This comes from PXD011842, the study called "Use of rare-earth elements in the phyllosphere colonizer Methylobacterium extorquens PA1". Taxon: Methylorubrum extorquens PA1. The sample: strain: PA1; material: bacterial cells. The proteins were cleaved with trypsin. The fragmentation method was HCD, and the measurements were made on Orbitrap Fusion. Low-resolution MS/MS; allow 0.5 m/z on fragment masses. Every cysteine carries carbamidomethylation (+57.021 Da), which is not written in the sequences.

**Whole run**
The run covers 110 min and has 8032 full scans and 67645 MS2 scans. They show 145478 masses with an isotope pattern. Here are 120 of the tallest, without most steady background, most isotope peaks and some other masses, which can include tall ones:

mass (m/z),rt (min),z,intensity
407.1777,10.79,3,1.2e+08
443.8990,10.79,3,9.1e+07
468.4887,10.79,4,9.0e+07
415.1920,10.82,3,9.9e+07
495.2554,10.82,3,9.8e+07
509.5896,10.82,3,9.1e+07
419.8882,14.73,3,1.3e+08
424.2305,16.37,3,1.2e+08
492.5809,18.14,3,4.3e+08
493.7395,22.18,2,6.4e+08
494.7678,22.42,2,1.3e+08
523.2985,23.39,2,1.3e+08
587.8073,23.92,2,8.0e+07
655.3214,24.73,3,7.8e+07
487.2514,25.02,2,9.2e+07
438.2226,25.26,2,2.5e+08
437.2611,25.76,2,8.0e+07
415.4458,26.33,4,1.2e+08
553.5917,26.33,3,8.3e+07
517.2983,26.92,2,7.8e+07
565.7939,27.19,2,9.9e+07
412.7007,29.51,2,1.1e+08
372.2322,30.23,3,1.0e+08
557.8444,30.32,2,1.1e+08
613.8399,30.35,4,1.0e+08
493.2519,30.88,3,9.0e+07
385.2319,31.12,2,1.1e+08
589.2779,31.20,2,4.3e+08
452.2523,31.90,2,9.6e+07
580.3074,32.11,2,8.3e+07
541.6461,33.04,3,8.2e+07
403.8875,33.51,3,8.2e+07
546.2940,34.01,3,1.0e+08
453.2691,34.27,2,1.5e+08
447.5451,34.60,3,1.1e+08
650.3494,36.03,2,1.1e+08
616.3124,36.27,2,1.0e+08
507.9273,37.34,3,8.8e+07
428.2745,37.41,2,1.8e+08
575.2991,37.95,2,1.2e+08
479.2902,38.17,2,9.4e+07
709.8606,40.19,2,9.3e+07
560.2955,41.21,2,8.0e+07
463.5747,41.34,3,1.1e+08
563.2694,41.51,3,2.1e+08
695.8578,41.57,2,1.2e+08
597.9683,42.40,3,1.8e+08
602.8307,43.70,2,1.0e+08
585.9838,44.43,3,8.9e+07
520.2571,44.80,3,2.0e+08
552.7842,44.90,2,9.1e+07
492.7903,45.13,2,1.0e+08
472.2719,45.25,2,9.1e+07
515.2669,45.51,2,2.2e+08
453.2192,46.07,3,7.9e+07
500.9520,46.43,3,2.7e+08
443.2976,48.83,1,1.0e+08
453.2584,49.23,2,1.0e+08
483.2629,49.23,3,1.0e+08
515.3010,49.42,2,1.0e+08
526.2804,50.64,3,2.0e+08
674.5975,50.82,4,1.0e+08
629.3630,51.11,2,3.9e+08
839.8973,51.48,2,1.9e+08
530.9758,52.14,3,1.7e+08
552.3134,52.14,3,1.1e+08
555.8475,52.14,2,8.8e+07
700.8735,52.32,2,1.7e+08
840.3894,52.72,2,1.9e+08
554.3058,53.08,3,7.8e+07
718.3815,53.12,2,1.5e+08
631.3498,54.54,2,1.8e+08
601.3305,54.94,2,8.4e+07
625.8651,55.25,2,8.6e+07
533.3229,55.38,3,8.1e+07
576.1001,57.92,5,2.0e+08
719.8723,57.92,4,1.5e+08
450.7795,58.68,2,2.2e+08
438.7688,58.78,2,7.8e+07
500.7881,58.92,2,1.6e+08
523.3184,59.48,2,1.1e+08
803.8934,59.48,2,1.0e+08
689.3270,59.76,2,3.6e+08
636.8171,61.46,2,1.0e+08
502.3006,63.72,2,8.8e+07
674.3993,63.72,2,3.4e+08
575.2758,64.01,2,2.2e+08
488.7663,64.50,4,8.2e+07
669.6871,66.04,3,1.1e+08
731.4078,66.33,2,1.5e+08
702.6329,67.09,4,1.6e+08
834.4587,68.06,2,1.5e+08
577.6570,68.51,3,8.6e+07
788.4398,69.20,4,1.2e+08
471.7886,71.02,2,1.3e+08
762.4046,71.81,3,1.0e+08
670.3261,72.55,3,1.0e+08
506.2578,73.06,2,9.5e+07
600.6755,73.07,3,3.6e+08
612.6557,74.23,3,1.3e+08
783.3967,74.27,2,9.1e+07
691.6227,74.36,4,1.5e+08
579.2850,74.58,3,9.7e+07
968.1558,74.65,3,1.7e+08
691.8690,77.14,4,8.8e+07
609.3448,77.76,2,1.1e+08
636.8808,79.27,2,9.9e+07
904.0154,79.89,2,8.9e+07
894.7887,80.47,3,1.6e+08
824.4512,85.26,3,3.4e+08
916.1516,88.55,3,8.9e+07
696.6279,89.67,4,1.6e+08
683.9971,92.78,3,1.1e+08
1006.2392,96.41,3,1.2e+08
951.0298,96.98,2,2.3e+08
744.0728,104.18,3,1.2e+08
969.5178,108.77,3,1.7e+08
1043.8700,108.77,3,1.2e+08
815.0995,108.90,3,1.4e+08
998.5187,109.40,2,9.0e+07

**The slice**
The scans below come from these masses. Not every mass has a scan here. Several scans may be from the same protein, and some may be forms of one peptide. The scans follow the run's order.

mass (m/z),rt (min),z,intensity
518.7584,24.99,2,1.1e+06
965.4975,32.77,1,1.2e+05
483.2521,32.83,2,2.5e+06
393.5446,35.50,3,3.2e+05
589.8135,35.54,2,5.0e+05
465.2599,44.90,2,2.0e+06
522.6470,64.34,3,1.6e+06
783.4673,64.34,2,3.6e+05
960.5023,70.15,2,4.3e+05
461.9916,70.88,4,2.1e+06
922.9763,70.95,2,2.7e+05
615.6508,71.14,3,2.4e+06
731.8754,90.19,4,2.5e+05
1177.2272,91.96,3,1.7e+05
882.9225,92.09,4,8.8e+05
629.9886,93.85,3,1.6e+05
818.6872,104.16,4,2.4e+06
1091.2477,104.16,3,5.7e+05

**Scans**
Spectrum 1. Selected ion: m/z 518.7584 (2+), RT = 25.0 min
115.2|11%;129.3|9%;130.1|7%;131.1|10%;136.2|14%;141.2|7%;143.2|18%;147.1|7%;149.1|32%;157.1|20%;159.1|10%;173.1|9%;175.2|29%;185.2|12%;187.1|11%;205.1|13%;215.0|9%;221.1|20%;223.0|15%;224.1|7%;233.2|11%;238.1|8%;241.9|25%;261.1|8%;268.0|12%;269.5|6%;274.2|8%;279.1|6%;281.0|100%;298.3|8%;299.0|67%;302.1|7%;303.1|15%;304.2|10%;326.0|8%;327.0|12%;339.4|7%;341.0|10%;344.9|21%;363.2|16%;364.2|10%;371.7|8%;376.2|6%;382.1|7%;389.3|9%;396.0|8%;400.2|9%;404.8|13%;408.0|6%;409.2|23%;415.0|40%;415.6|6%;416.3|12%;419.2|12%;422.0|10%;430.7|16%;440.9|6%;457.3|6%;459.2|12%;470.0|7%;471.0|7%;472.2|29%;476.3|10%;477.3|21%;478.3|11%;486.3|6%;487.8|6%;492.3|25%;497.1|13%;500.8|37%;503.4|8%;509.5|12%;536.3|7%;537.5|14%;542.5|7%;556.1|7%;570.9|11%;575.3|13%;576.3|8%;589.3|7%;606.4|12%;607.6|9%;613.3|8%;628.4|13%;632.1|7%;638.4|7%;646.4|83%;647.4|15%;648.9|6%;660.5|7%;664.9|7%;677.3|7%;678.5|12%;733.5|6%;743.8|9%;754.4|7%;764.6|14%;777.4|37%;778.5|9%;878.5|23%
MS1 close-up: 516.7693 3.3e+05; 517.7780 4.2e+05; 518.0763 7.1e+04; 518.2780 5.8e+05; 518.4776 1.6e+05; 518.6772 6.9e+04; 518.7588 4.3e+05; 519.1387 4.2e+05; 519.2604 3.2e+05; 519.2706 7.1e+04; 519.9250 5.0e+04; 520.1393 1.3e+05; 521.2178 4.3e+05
Top candidate: none found

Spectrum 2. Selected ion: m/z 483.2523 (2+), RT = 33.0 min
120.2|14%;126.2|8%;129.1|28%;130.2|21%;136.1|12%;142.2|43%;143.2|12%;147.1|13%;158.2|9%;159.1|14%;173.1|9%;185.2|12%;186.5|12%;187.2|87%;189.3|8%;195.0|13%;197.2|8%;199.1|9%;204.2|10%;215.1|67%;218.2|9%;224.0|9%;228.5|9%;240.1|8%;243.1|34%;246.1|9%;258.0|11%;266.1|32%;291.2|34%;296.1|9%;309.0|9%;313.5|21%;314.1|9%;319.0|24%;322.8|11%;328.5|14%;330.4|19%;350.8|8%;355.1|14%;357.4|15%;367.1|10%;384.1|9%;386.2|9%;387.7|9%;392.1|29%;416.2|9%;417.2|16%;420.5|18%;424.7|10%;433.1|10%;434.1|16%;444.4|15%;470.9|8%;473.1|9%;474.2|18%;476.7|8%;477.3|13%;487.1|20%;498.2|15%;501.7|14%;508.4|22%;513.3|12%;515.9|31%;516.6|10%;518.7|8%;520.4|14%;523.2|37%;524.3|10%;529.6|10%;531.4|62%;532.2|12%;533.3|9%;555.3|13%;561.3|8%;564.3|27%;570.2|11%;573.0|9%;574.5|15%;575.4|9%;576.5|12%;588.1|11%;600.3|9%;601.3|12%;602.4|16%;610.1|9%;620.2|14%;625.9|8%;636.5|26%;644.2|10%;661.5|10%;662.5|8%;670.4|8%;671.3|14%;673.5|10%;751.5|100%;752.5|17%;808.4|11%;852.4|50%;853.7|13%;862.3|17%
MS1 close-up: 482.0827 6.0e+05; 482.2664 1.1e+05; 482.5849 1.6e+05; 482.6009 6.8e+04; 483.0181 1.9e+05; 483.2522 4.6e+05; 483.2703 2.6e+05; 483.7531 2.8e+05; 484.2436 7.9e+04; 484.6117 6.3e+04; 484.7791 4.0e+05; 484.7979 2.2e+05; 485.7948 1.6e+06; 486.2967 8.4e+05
Top candidate: ITDLMTSGK
Probability: 99%
Interpreted peaks:
  147.1 y1
  187.2 a2
  197.2 b2-H2O
  204.2 y2
  215.1 b2
  291.2 y3
  330.4 b3
  474.2 precursor-H2O++
  523.2 y5
  524.3 y5 isotope
  636.5 y6
  751.5 y7
  752.5 y7 isotope
  852.4 y8

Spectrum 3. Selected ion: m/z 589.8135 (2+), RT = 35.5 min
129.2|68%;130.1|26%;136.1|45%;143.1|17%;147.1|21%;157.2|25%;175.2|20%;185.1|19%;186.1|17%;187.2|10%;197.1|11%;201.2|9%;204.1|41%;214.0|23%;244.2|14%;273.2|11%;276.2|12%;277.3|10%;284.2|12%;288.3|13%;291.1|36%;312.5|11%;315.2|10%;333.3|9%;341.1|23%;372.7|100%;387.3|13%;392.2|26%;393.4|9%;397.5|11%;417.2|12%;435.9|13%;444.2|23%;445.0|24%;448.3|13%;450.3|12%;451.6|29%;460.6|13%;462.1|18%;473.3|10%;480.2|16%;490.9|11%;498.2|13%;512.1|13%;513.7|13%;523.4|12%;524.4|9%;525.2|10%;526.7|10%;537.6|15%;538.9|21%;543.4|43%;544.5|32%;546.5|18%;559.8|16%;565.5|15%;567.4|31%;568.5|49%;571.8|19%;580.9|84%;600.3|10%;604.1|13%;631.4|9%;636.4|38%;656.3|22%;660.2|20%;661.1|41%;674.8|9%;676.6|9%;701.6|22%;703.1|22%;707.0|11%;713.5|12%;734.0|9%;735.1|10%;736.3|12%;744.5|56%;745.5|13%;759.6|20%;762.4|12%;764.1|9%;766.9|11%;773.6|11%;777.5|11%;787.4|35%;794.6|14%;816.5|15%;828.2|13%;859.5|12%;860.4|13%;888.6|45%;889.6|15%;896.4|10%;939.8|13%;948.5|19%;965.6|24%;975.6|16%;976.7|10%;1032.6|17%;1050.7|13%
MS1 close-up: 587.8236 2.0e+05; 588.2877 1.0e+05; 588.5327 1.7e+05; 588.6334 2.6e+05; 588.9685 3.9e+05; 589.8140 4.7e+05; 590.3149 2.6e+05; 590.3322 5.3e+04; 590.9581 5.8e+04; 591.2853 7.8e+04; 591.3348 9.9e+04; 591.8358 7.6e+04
Relative to scan 2, the neutral mass is about 213.12 Da heavier. Shared peaks include scan 2's y1, y2, y3, y5 and y6. Shifted by that mass: scan 2's b3 to 543.4 (b5 here).
Top candidate: GRITDLMTSGK
Probability: 99%
Interpreted peaks:
  129.2 y1-H2O
  147.1 y1
  197.1 b2-NH3
  204.1 y2
  214.0 b2
  291.1 y3
  392.2 y4
  523.4 y5
  525.2 b5-H2O
  543.4 b5
  580.9 precursor-H2O++
  636.4 y6
  656.3 b6
  787.4 b7
  888.6 b8
  889.6 b8 isotope
  965.6 y9
  975.6 b9
  976.7 b9 isotope
  1032.6 b10

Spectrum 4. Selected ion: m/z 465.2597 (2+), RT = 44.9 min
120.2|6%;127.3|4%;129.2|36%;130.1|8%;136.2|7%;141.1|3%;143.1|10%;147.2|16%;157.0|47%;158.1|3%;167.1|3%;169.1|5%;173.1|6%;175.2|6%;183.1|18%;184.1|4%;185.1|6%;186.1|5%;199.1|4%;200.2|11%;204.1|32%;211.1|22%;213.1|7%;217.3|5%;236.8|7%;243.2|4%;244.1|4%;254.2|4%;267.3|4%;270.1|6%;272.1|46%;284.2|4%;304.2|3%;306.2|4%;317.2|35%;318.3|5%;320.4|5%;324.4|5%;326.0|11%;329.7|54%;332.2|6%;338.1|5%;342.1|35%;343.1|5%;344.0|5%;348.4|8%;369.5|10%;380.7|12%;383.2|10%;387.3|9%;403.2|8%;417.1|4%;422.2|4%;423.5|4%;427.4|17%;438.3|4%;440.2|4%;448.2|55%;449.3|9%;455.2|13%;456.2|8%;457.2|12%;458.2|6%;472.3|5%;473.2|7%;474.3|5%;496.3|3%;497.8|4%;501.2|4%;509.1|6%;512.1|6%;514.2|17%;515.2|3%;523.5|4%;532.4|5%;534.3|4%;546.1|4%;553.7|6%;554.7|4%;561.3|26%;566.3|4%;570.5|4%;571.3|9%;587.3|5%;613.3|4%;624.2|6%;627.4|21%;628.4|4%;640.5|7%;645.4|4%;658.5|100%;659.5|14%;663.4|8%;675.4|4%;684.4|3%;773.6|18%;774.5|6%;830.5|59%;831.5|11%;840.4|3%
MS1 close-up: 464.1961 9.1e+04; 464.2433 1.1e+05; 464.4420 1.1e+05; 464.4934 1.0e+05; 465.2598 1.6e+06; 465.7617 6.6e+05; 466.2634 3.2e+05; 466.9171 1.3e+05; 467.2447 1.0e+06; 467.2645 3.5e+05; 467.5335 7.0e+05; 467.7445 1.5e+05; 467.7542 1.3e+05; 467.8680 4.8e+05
Top candidate: VGDPIMIGK
Probability: 99%
Interpreted peaks:
  129.2 a2
  147.2 y1
  157.0 b2
  204.1 y2
  244.1 a3
  254.2 b3-H2O
  272.1 b3
  317.2 y3
  329.7 y6++
  387.3 y7++
  448.2 y4
  449.3 y4 isotope
  561.3 y5
  613.3 b6
  658.5 y6
  659.5 y6 isotope
  773.6 y7
  774.5 y7 isotope
  830.5 y8
  831.5 y8 isotope

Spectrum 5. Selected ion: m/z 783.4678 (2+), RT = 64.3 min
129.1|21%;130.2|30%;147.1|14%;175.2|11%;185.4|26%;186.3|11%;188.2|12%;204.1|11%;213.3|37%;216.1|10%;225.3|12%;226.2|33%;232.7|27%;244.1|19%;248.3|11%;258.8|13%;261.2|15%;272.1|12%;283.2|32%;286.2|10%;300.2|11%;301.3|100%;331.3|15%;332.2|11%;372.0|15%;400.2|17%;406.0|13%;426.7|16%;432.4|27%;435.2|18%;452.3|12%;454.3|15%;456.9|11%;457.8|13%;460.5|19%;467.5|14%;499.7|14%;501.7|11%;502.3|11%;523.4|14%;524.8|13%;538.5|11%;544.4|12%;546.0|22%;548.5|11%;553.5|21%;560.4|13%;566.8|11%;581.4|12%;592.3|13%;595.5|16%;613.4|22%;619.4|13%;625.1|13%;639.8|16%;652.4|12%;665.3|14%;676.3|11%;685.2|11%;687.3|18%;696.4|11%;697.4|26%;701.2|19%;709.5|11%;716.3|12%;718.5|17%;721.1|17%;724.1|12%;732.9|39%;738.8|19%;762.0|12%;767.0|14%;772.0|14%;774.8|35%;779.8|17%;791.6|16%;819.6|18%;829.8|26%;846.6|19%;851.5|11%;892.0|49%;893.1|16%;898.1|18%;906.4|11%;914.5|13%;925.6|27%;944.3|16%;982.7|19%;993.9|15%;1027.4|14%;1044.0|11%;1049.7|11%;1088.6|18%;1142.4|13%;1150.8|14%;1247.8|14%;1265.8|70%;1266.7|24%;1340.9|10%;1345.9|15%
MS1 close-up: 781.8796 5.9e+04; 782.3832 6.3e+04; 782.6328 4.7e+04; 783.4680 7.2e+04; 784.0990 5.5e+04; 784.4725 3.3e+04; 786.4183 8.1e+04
Top candidate: KPTGTLVLDNLLPGK
Probability: 98%
Interpreted peaks:
  129.1 y1-H2O
  147.1 y1
  204.1 y2
  226.2 b2
  283.2 y3-H2O
  301.3 y3
  581.4 b6-NH3
  774.8 precursor-H2O++
  851.5 y8-H2O
  925.6 b9
  1247.8 b12-H2O
  1265.8 b12
  1266.7 b12 isotope
  1340.9 y13
  1345.9 b13-NH3

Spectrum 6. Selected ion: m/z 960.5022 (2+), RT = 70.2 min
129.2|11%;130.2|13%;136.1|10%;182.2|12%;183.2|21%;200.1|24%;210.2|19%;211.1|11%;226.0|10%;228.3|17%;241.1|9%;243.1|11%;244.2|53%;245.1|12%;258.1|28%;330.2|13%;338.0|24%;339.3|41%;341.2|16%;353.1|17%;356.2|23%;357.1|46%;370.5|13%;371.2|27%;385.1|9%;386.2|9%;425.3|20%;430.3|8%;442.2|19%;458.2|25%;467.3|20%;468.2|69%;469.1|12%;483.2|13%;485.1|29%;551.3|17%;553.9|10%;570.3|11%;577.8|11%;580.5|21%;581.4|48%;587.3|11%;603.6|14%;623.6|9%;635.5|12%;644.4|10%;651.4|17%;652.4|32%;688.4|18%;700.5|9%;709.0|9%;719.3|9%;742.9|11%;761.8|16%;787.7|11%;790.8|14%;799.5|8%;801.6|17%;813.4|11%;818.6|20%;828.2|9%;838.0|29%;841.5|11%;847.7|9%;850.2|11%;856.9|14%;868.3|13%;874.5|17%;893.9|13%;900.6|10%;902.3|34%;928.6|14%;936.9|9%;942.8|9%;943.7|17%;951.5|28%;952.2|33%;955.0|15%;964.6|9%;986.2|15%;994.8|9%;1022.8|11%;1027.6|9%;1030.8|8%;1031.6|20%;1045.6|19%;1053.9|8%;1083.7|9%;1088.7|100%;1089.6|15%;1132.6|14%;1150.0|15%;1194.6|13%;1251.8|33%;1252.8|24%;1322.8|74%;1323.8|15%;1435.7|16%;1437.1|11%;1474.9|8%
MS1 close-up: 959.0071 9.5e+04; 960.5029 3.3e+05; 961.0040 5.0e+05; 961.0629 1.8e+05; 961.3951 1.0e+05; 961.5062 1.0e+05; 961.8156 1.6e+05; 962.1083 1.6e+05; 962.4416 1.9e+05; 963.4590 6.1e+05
Top candidate: QVQELAYGETITETLPK
Probability: 99%
Interpreted peaks:
  129.2 y1-H2O
  136.1 Imm-Y
  200.1 a2
  210.2 b2-H2O
  228.3 b2
  244.2 y2
  339.3 y3-H2O or b3-NH3
  356.2 b3
  357.1 y3
  458.2 y4
  467.3 b4-H2O
  468.2 b4-NH3
  469.1 b4-NH3 isotope
  485.1 b4
  570.3 a5 or y5-NH3
  581.4 b5-NH3
  587.3 y5
  651.4 b6-H2O
  652.4 b6-NH3
  688.4 y6
  801.6 y7
  902.3 y8
  951.5 precursor-H2O++
  1031.6 y9
  1088.7 y10
  1089.6 y10 isotope
  1251.8 y11
  1252.8 y11 isotope
  1322.8 y12
  1323.8 y12 isotope
  1435.7 y13

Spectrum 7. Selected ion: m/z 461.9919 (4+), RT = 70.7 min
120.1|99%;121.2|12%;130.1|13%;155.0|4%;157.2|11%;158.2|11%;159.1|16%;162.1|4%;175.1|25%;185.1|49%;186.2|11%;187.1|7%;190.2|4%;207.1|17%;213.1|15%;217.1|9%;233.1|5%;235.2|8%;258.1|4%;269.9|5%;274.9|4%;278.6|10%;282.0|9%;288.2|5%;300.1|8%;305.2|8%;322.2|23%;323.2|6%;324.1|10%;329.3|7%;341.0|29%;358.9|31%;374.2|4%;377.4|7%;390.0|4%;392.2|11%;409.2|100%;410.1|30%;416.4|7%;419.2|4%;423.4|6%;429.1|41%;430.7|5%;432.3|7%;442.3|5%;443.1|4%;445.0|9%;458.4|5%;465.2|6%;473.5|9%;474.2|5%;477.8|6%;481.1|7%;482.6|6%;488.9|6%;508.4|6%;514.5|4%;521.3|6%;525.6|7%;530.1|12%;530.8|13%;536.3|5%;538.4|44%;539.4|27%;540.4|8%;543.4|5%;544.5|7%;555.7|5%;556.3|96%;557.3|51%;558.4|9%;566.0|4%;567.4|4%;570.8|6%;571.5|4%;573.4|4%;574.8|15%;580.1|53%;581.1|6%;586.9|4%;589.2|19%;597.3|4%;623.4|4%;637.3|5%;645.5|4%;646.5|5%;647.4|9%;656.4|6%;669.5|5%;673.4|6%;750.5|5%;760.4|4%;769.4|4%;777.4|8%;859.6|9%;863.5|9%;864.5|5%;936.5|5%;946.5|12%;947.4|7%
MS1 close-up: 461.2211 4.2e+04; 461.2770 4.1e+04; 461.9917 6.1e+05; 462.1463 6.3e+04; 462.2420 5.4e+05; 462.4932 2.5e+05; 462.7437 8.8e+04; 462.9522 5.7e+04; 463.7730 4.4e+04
Top candidate: VLSVHHWTDTLFSFR
Probability: 99%
Interpreted peaks:
  120.1 Imm-F
  159.1 Imm-W
  175.1 y1
  185.1 a2
  213.1 b2
  278.6 y4++
  300.1 b3
  305.2 y2-NH3
  322.2 y2
  409.2 y3
  410.1 y3 isotope
  536.3 b5
  538.4 b9++
  556.3 y4
  589.2 b10++
  673.4 b6

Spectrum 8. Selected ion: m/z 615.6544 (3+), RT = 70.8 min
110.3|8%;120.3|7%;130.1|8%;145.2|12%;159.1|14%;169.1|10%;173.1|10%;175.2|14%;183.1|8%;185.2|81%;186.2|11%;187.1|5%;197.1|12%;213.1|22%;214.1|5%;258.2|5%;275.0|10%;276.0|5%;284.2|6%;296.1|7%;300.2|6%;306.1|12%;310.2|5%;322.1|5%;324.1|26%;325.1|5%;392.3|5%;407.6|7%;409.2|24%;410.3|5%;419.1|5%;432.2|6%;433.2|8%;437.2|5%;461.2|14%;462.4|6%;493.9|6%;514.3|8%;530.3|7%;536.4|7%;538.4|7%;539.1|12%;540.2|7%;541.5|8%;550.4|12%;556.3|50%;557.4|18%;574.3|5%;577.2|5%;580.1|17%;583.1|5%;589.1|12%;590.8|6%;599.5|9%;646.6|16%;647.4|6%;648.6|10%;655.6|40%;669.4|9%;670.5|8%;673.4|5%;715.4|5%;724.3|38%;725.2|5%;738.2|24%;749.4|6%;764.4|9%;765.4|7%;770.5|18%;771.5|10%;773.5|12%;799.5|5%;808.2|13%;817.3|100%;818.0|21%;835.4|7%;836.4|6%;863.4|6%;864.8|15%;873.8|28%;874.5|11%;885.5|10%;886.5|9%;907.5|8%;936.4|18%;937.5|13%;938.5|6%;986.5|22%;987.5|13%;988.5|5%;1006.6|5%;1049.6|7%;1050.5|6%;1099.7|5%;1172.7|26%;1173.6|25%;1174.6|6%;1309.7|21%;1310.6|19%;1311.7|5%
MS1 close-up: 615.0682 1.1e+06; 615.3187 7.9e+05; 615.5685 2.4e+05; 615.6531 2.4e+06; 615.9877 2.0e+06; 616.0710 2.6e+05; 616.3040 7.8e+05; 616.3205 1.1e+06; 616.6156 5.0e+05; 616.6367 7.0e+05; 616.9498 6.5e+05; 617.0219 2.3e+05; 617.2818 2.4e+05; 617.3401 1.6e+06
Same neutral mass as scan 7, at another charge and at about the same time. The peaks in common include that scan's b2, b3, b5, b6, b10++, y1, y3 and y4.
Top candidate: VLSVHHWTDTLFSFR
Probability: 99%
Interpreted peaks:
  120.3 Imm-F
  159.1 Imm-W
  175.2 y1
  185.2 a2
  213.1 b2
  300.2 b3
  409.2 y3
  410.3 y3 isotope
  493.9 y8++
  536.4 b5
  556.3 y4
  557.4 y4 isotope
  589.1 b10++
  655.6 y10++
  669.4 y5
  673.4 b6
  724.3 y11++
  764.4 y12-H2O++
  770.5 y6
  771.5 y6 isotope
  773.5 y12++
  808.2 y13-H2O++
  817.3 y13++
  873.8 y14++
  885.5 y7
  986.5 y8
  987.5 y8 isotope
  1172.7 y9
  1309.7 y10
  1310.6 y10 isotope

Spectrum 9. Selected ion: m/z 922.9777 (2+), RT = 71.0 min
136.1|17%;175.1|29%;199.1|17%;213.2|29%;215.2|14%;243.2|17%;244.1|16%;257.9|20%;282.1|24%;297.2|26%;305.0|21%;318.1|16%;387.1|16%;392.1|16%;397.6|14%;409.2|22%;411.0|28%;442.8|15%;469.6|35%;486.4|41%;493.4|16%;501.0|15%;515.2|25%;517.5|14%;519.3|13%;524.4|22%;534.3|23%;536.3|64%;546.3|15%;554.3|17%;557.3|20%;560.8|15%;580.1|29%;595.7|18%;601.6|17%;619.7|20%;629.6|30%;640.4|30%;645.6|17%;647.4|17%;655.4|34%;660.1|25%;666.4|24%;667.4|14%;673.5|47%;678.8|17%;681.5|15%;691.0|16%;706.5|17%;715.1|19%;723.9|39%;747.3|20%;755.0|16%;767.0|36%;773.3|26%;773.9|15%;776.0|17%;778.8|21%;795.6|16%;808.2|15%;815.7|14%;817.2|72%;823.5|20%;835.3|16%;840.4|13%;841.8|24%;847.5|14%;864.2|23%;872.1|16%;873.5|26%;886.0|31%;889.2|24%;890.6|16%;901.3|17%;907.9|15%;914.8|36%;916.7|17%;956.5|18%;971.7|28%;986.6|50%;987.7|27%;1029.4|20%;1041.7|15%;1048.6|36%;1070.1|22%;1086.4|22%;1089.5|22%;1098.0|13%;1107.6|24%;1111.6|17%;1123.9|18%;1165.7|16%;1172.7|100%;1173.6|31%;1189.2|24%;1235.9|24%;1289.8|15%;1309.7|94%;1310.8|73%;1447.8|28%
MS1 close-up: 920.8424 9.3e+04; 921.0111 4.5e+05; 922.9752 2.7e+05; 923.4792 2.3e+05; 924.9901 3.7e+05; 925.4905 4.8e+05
Same neutral mass as scan 8, in a different charge state and at about the same time. Recurring here: scan 8's y1, y3, y8, y9, y10, y11++, y13++ and y14++.
Top candidate: VLSVHHWTDTLFSFR
Probability: 99%
Interpreted peaks:
  175.1 y1
  213.2 b2
  409.2 y3
  536.3 b5
  655.4 y10++ or b6-H2O
  673.5 b6
  723.9 y11++
  817.2 y13++
  873.5 y14++
  986.6 y8
  987.7 y8 isotope
  1172.7 y9
  1173.6 y9 isotope
  1289.8 b11
  1309.7 y10
  1310.8 y10 isotope

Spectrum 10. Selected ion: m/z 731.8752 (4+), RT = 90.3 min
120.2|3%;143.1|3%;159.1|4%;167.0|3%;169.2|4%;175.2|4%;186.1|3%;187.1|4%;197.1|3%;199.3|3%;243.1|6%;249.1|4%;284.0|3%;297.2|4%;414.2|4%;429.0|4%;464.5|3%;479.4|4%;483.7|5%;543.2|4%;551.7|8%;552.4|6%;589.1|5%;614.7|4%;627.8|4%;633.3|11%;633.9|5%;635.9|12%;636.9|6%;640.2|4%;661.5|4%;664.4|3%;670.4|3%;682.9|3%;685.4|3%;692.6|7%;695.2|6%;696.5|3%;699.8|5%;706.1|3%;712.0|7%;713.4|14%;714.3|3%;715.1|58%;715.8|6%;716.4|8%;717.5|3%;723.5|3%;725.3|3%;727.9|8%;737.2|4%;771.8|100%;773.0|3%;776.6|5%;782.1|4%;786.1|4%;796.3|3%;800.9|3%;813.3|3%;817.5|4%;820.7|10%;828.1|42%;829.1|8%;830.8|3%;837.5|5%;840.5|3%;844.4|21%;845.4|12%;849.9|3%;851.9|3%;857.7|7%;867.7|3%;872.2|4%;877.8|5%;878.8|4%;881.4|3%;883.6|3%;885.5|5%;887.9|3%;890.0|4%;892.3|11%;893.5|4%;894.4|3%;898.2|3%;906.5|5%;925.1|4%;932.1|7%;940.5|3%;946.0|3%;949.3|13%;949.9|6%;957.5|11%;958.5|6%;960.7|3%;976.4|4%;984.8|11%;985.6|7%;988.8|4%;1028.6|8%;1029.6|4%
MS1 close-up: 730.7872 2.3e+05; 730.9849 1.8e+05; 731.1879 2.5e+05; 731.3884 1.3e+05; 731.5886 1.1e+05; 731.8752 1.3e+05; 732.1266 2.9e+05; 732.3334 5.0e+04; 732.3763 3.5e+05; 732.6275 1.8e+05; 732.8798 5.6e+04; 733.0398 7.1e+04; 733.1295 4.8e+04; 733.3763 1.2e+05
Top candidate: HEFLGEMIANQLIYYPTVTREPFR
Probability: 99%
Interpreted peaks:
  120.2 Imm-F
  175.2 y1
  414.2 b3
  633.3 y15+++ or y10++
  635.9 b11++
  713.4 b6
  714.3 b6 isotope
  715.1 y11++
  771.8 y12++
  828.1 y13++
  844.4 b7
  845.4 b7 isotope
  892.3 y14++
  949.3 y15++
  957.5 b8
  958.5 b8 isotope
  984.8 y16++
  1028.6 b9
  1029.6 b9 isotope

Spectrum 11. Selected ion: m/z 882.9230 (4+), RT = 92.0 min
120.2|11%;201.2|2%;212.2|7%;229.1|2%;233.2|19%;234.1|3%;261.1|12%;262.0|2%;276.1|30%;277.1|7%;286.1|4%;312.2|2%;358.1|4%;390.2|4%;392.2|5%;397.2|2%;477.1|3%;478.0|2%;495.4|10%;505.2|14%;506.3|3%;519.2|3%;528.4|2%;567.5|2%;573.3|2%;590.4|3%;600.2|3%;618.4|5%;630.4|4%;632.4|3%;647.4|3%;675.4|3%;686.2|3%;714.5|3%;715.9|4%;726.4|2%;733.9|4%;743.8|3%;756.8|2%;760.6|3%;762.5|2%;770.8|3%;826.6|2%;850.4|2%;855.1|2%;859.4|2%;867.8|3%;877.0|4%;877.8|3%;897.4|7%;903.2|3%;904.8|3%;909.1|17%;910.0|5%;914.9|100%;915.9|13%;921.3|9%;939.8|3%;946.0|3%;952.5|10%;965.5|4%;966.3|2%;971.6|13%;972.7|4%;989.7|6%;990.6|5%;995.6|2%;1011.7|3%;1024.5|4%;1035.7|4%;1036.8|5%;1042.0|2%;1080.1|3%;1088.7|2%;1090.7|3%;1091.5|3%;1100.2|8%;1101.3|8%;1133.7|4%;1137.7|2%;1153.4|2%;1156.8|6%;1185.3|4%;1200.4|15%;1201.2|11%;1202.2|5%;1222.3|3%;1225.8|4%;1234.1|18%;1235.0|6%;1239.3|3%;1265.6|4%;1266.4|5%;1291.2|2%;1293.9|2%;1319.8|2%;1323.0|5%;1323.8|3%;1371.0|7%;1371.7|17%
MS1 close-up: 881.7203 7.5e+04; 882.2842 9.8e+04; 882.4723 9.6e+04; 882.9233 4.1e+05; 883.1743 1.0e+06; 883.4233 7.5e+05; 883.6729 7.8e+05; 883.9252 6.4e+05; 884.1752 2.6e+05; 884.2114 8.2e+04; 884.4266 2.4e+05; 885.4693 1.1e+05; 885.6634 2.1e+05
Top candidate: LFEDIGLPNMSIENDRFMLCGSPEMIKDTR
Probability: 99%
Interpreted peaks:
  120.2 Imm-F
  233.2 a2
  261.1 b2
  276.1 y2
  390.2 b3
  495.4 y8++
  505.2 b4
  506.3 b4 isotope
  519.2 y4
  618.4 b5
  632.4 y5
  675.4 b6
  914.9 y23+++ or b16-NH3++
  921.3 y15++
  952.5 y24+++
  1200.4 y20++
  1265.6 y21++

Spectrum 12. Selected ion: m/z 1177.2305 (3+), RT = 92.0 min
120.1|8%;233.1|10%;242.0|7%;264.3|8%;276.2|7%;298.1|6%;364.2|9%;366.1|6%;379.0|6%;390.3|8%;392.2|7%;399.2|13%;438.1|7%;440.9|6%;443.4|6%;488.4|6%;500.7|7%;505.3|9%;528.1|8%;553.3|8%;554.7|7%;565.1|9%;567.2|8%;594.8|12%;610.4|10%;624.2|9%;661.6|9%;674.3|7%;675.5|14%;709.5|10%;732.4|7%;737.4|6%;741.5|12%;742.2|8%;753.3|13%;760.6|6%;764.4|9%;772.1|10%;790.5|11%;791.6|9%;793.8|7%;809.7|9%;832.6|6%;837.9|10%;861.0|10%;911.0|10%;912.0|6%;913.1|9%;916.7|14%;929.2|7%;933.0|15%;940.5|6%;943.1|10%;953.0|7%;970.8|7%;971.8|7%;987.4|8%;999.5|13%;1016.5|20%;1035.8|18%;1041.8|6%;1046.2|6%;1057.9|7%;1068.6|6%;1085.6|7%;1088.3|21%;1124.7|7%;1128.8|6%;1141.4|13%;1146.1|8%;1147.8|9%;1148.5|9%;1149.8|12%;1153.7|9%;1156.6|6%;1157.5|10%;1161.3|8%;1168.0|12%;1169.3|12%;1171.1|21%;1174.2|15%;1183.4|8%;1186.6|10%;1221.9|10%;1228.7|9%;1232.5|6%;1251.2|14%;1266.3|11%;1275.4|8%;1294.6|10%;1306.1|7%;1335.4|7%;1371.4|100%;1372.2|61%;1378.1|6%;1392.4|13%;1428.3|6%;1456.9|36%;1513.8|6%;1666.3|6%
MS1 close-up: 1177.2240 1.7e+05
Top candidate: LFEDIGLPNMSIENDRFMLCGSPEMIKDTR with an M+1 precursor
Probability: 40%
Interpreted peaks:
  120.1 Imm-F
  233.1 a2
  276.2 y2
  390.3 b3
  505.3 b4
  675.5 b6
  999.5 b9
  1035.8 y17++
  1147.8 y19-H2O++
  1156.6 y19++
  1171.1 precursor-H2O+++
  1371.4 y23++

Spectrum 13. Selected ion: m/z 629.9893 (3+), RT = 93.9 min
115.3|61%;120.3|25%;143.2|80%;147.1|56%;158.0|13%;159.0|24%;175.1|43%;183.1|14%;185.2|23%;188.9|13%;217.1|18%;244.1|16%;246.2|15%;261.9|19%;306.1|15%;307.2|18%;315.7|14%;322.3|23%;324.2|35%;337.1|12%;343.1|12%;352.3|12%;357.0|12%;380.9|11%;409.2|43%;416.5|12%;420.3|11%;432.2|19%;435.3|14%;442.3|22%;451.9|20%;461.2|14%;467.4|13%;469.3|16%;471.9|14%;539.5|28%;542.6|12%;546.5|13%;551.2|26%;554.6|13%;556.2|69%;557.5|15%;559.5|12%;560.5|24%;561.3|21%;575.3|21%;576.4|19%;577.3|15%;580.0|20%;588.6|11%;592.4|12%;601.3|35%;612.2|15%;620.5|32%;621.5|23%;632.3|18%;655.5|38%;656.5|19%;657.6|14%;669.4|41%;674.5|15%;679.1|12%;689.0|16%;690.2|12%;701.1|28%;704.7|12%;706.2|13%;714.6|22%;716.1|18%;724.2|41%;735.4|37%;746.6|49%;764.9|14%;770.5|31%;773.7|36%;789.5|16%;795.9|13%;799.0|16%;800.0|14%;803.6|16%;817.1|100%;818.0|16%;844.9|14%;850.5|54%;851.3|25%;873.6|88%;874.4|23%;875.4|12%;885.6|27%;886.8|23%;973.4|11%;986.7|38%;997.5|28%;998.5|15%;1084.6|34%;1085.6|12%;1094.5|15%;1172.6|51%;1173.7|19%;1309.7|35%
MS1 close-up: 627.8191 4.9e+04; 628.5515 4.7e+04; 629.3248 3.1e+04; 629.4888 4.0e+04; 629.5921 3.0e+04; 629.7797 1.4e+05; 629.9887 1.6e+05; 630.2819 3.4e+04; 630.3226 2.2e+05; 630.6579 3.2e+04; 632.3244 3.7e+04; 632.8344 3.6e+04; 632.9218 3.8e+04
Relative to scan 8, this peptide measures about 43.00 Da heavier. Shared peaks include that scan's y8, y9, y10, y10++, y11++, y12++, y13++ and y14++.
Top candidate: (carb)-VLSVHHWTDTLFSFR
Probability: 90%
Interpreted peaks:
  115.3 a1
  120.3 Imm-F
  143.2 b1
  159.0 Imm-W
  175.1 y1
  322.3 y2
  409.2 y3
  442.3 b4
  451.9 b7++
  556.2 y4
  601.3 b10-H2O++
  655.5 y10++
  669.4 y5
  724.2 y11++
  770.5 y6
  773.7 y12++
  817.1 y13++
  873.6 y14++
  885.6 y7
  986.7 y8
  1172.6 y9
  1173.7 y9 isotope
  1309.7 y10

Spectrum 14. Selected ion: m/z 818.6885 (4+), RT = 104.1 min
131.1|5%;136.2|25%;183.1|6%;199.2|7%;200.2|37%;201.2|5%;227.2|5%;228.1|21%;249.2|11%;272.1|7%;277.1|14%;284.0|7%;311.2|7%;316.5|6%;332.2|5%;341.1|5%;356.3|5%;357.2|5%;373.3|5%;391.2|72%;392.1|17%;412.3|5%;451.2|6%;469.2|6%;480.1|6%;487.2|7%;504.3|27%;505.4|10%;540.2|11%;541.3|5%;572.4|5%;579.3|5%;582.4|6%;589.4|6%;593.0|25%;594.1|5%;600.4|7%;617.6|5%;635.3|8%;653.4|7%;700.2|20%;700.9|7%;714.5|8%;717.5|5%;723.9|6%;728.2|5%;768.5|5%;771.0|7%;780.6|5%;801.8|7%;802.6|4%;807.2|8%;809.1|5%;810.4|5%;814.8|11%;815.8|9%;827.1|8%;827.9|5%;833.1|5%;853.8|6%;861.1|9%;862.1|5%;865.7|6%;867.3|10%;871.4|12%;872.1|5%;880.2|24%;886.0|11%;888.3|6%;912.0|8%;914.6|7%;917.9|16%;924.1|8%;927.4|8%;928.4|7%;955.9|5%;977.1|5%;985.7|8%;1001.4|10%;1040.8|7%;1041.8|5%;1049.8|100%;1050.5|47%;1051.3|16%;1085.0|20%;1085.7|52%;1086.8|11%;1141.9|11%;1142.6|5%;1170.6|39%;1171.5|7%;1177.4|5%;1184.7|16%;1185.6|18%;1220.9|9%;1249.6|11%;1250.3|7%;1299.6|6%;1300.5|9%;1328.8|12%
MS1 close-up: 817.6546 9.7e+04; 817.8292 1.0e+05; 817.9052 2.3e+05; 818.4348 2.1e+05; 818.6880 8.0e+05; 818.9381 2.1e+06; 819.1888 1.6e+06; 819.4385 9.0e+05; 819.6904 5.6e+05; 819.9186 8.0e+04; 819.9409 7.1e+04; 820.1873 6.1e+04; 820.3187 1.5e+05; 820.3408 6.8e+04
Top candidate: NLYLLGTGTGLAPFLSIIKDPETYDRFEK
Probability: 99%
Interpreted peaks:
  136.2 Imm-Y
  200.2 a2
  228.1 b2
  373.3 b3-H2O
  391.2 b3
  392.1 b3 isotope
  487.2 b4-NH3
  504.3 b4
  505.4 b4 isotope
  579.3 y4
  593.0 y9++
  600.4 b5-NH3
  700.2 y17+++
  714.5 y11++
  871.4 y14++
  886.0 y24+++
  927.4 y15++
  1001.4 y16++
  1049.8 y17++
  1085.0 y18++
  1141.9 y19++
  1170.6 y20++
  1184.7 y9
  1220.9 y21++
  1249.6 y22++

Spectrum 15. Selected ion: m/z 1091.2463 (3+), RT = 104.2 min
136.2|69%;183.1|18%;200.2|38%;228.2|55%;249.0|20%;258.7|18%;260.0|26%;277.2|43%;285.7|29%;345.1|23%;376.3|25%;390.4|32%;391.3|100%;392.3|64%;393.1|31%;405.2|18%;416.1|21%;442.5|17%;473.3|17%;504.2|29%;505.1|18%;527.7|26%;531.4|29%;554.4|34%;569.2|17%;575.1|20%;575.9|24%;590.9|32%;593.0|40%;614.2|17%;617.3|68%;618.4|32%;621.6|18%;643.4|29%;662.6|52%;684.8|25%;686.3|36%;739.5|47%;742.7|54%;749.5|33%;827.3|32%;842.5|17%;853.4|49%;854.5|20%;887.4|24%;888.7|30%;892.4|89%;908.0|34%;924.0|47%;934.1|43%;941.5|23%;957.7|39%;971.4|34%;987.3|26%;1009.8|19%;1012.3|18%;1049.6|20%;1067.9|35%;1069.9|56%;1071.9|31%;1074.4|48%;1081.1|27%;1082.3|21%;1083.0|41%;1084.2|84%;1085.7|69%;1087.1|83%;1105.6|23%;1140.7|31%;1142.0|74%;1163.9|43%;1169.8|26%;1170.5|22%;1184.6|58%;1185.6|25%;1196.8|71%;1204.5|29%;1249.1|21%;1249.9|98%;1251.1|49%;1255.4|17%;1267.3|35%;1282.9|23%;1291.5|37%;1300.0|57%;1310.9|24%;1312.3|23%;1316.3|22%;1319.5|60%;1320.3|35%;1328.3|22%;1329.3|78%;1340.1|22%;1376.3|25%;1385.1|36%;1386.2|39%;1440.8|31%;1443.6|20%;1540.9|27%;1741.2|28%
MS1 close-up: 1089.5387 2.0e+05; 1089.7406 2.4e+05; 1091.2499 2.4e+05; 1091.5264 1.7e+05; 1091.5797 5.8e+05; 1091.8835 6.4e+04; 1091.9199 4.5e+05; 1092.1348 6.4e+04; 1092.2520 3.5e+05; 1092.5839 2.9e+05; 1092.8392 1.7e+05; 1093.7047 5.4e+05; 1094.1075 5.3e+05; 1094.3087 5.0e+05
Same neutral mass as scan 14, in a different charge state and at about the same time. Shared peaks include that scan's b2, b3, b4, y9, y9++, y17++, y19++ and y20++.
Top candidate: NLYLLGTGTGLAPFLSIIKDPETYDRFEK
Probability: 99%
Interpreted peaks:
  136.2 Imm-Y
  200.2 a2
  228.2 b2
  391.3 b3
  405.2 y3-H2O
  504.2 b4
  593.0 y9++
  617.3 b5
  618.4 b5 isotope
  941.5 y7-NH3
  987.3 b19++
  1049.6 y17++
  1142.0 y19++
  1170.5 y20++
  1184.6 y9
  1185.6 y9 isotope
  1249.1 y22++
  1300.0 y23++
  1328.3 y24++
  1385.1 y25++
  1540.9 y12

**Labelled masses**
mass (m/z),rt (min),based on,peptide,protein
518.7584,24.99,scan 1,unknown,-
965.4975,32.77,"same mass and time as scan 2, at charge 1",ITDLMTSGK,fpr
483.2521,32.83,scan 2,ITDLMTSGK,fpr
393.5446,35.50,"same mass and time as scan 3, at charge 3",GRITDLMTSGK,fpr
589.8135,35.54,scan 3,GRITDLMTSGK,fpr
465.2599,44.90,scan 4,VGDPIMIGK,fpr
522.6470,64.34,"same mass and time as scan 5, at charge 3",KPTGTLVLDNLLPGK,fpr
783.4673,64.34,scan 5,KPTGTLVLDNLLPGK,fpr
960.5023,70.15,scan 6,QVQELAYGETITETLPK,fpr
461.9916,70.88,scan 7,VLSVHHWTDTLFSFR,fpr
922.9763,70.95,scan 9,VLSVHHWTDTLFSFR,fpr
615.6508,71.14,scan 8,VLSVHHWTDTLFSFR,fpr
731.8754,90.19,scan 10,HEFLGEMIANQLIYYPTVTREPFR,fpr
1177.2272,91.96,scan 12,LFEDIGLPNMSIENDRFMLCGSPEMIKDTR with an M+1 precursor (only a guess),"fpr, if the peptide is right"
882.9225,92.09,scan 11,LFEDIGLPNMSIENDRFMLCGSPEMIKDTR,fpr
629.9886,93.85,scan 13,(carb)-VLSVHHWTDTLFSFR,fpr
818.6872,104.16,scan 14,NLYLLGTGTGLAPFLSIIKDPETYDRFEK,fpr
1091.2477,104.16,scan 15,NLYLLGTGTGLAPFLSIIKDPETYDRFEK,fpr

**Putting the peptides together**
- Scans 2, 3, 4, 5, 6, 7, 8, 9, 10, 11, 13, 14 and 15: 9 peptides of Ferredoxin--NADP reductase (fpr, A0A1S1P015, Methylorubrum extorquens). These scans cover residues 9-23, 85-137, 146-186 and 189-229 of its 257 residues. Scan 12 may belong here too.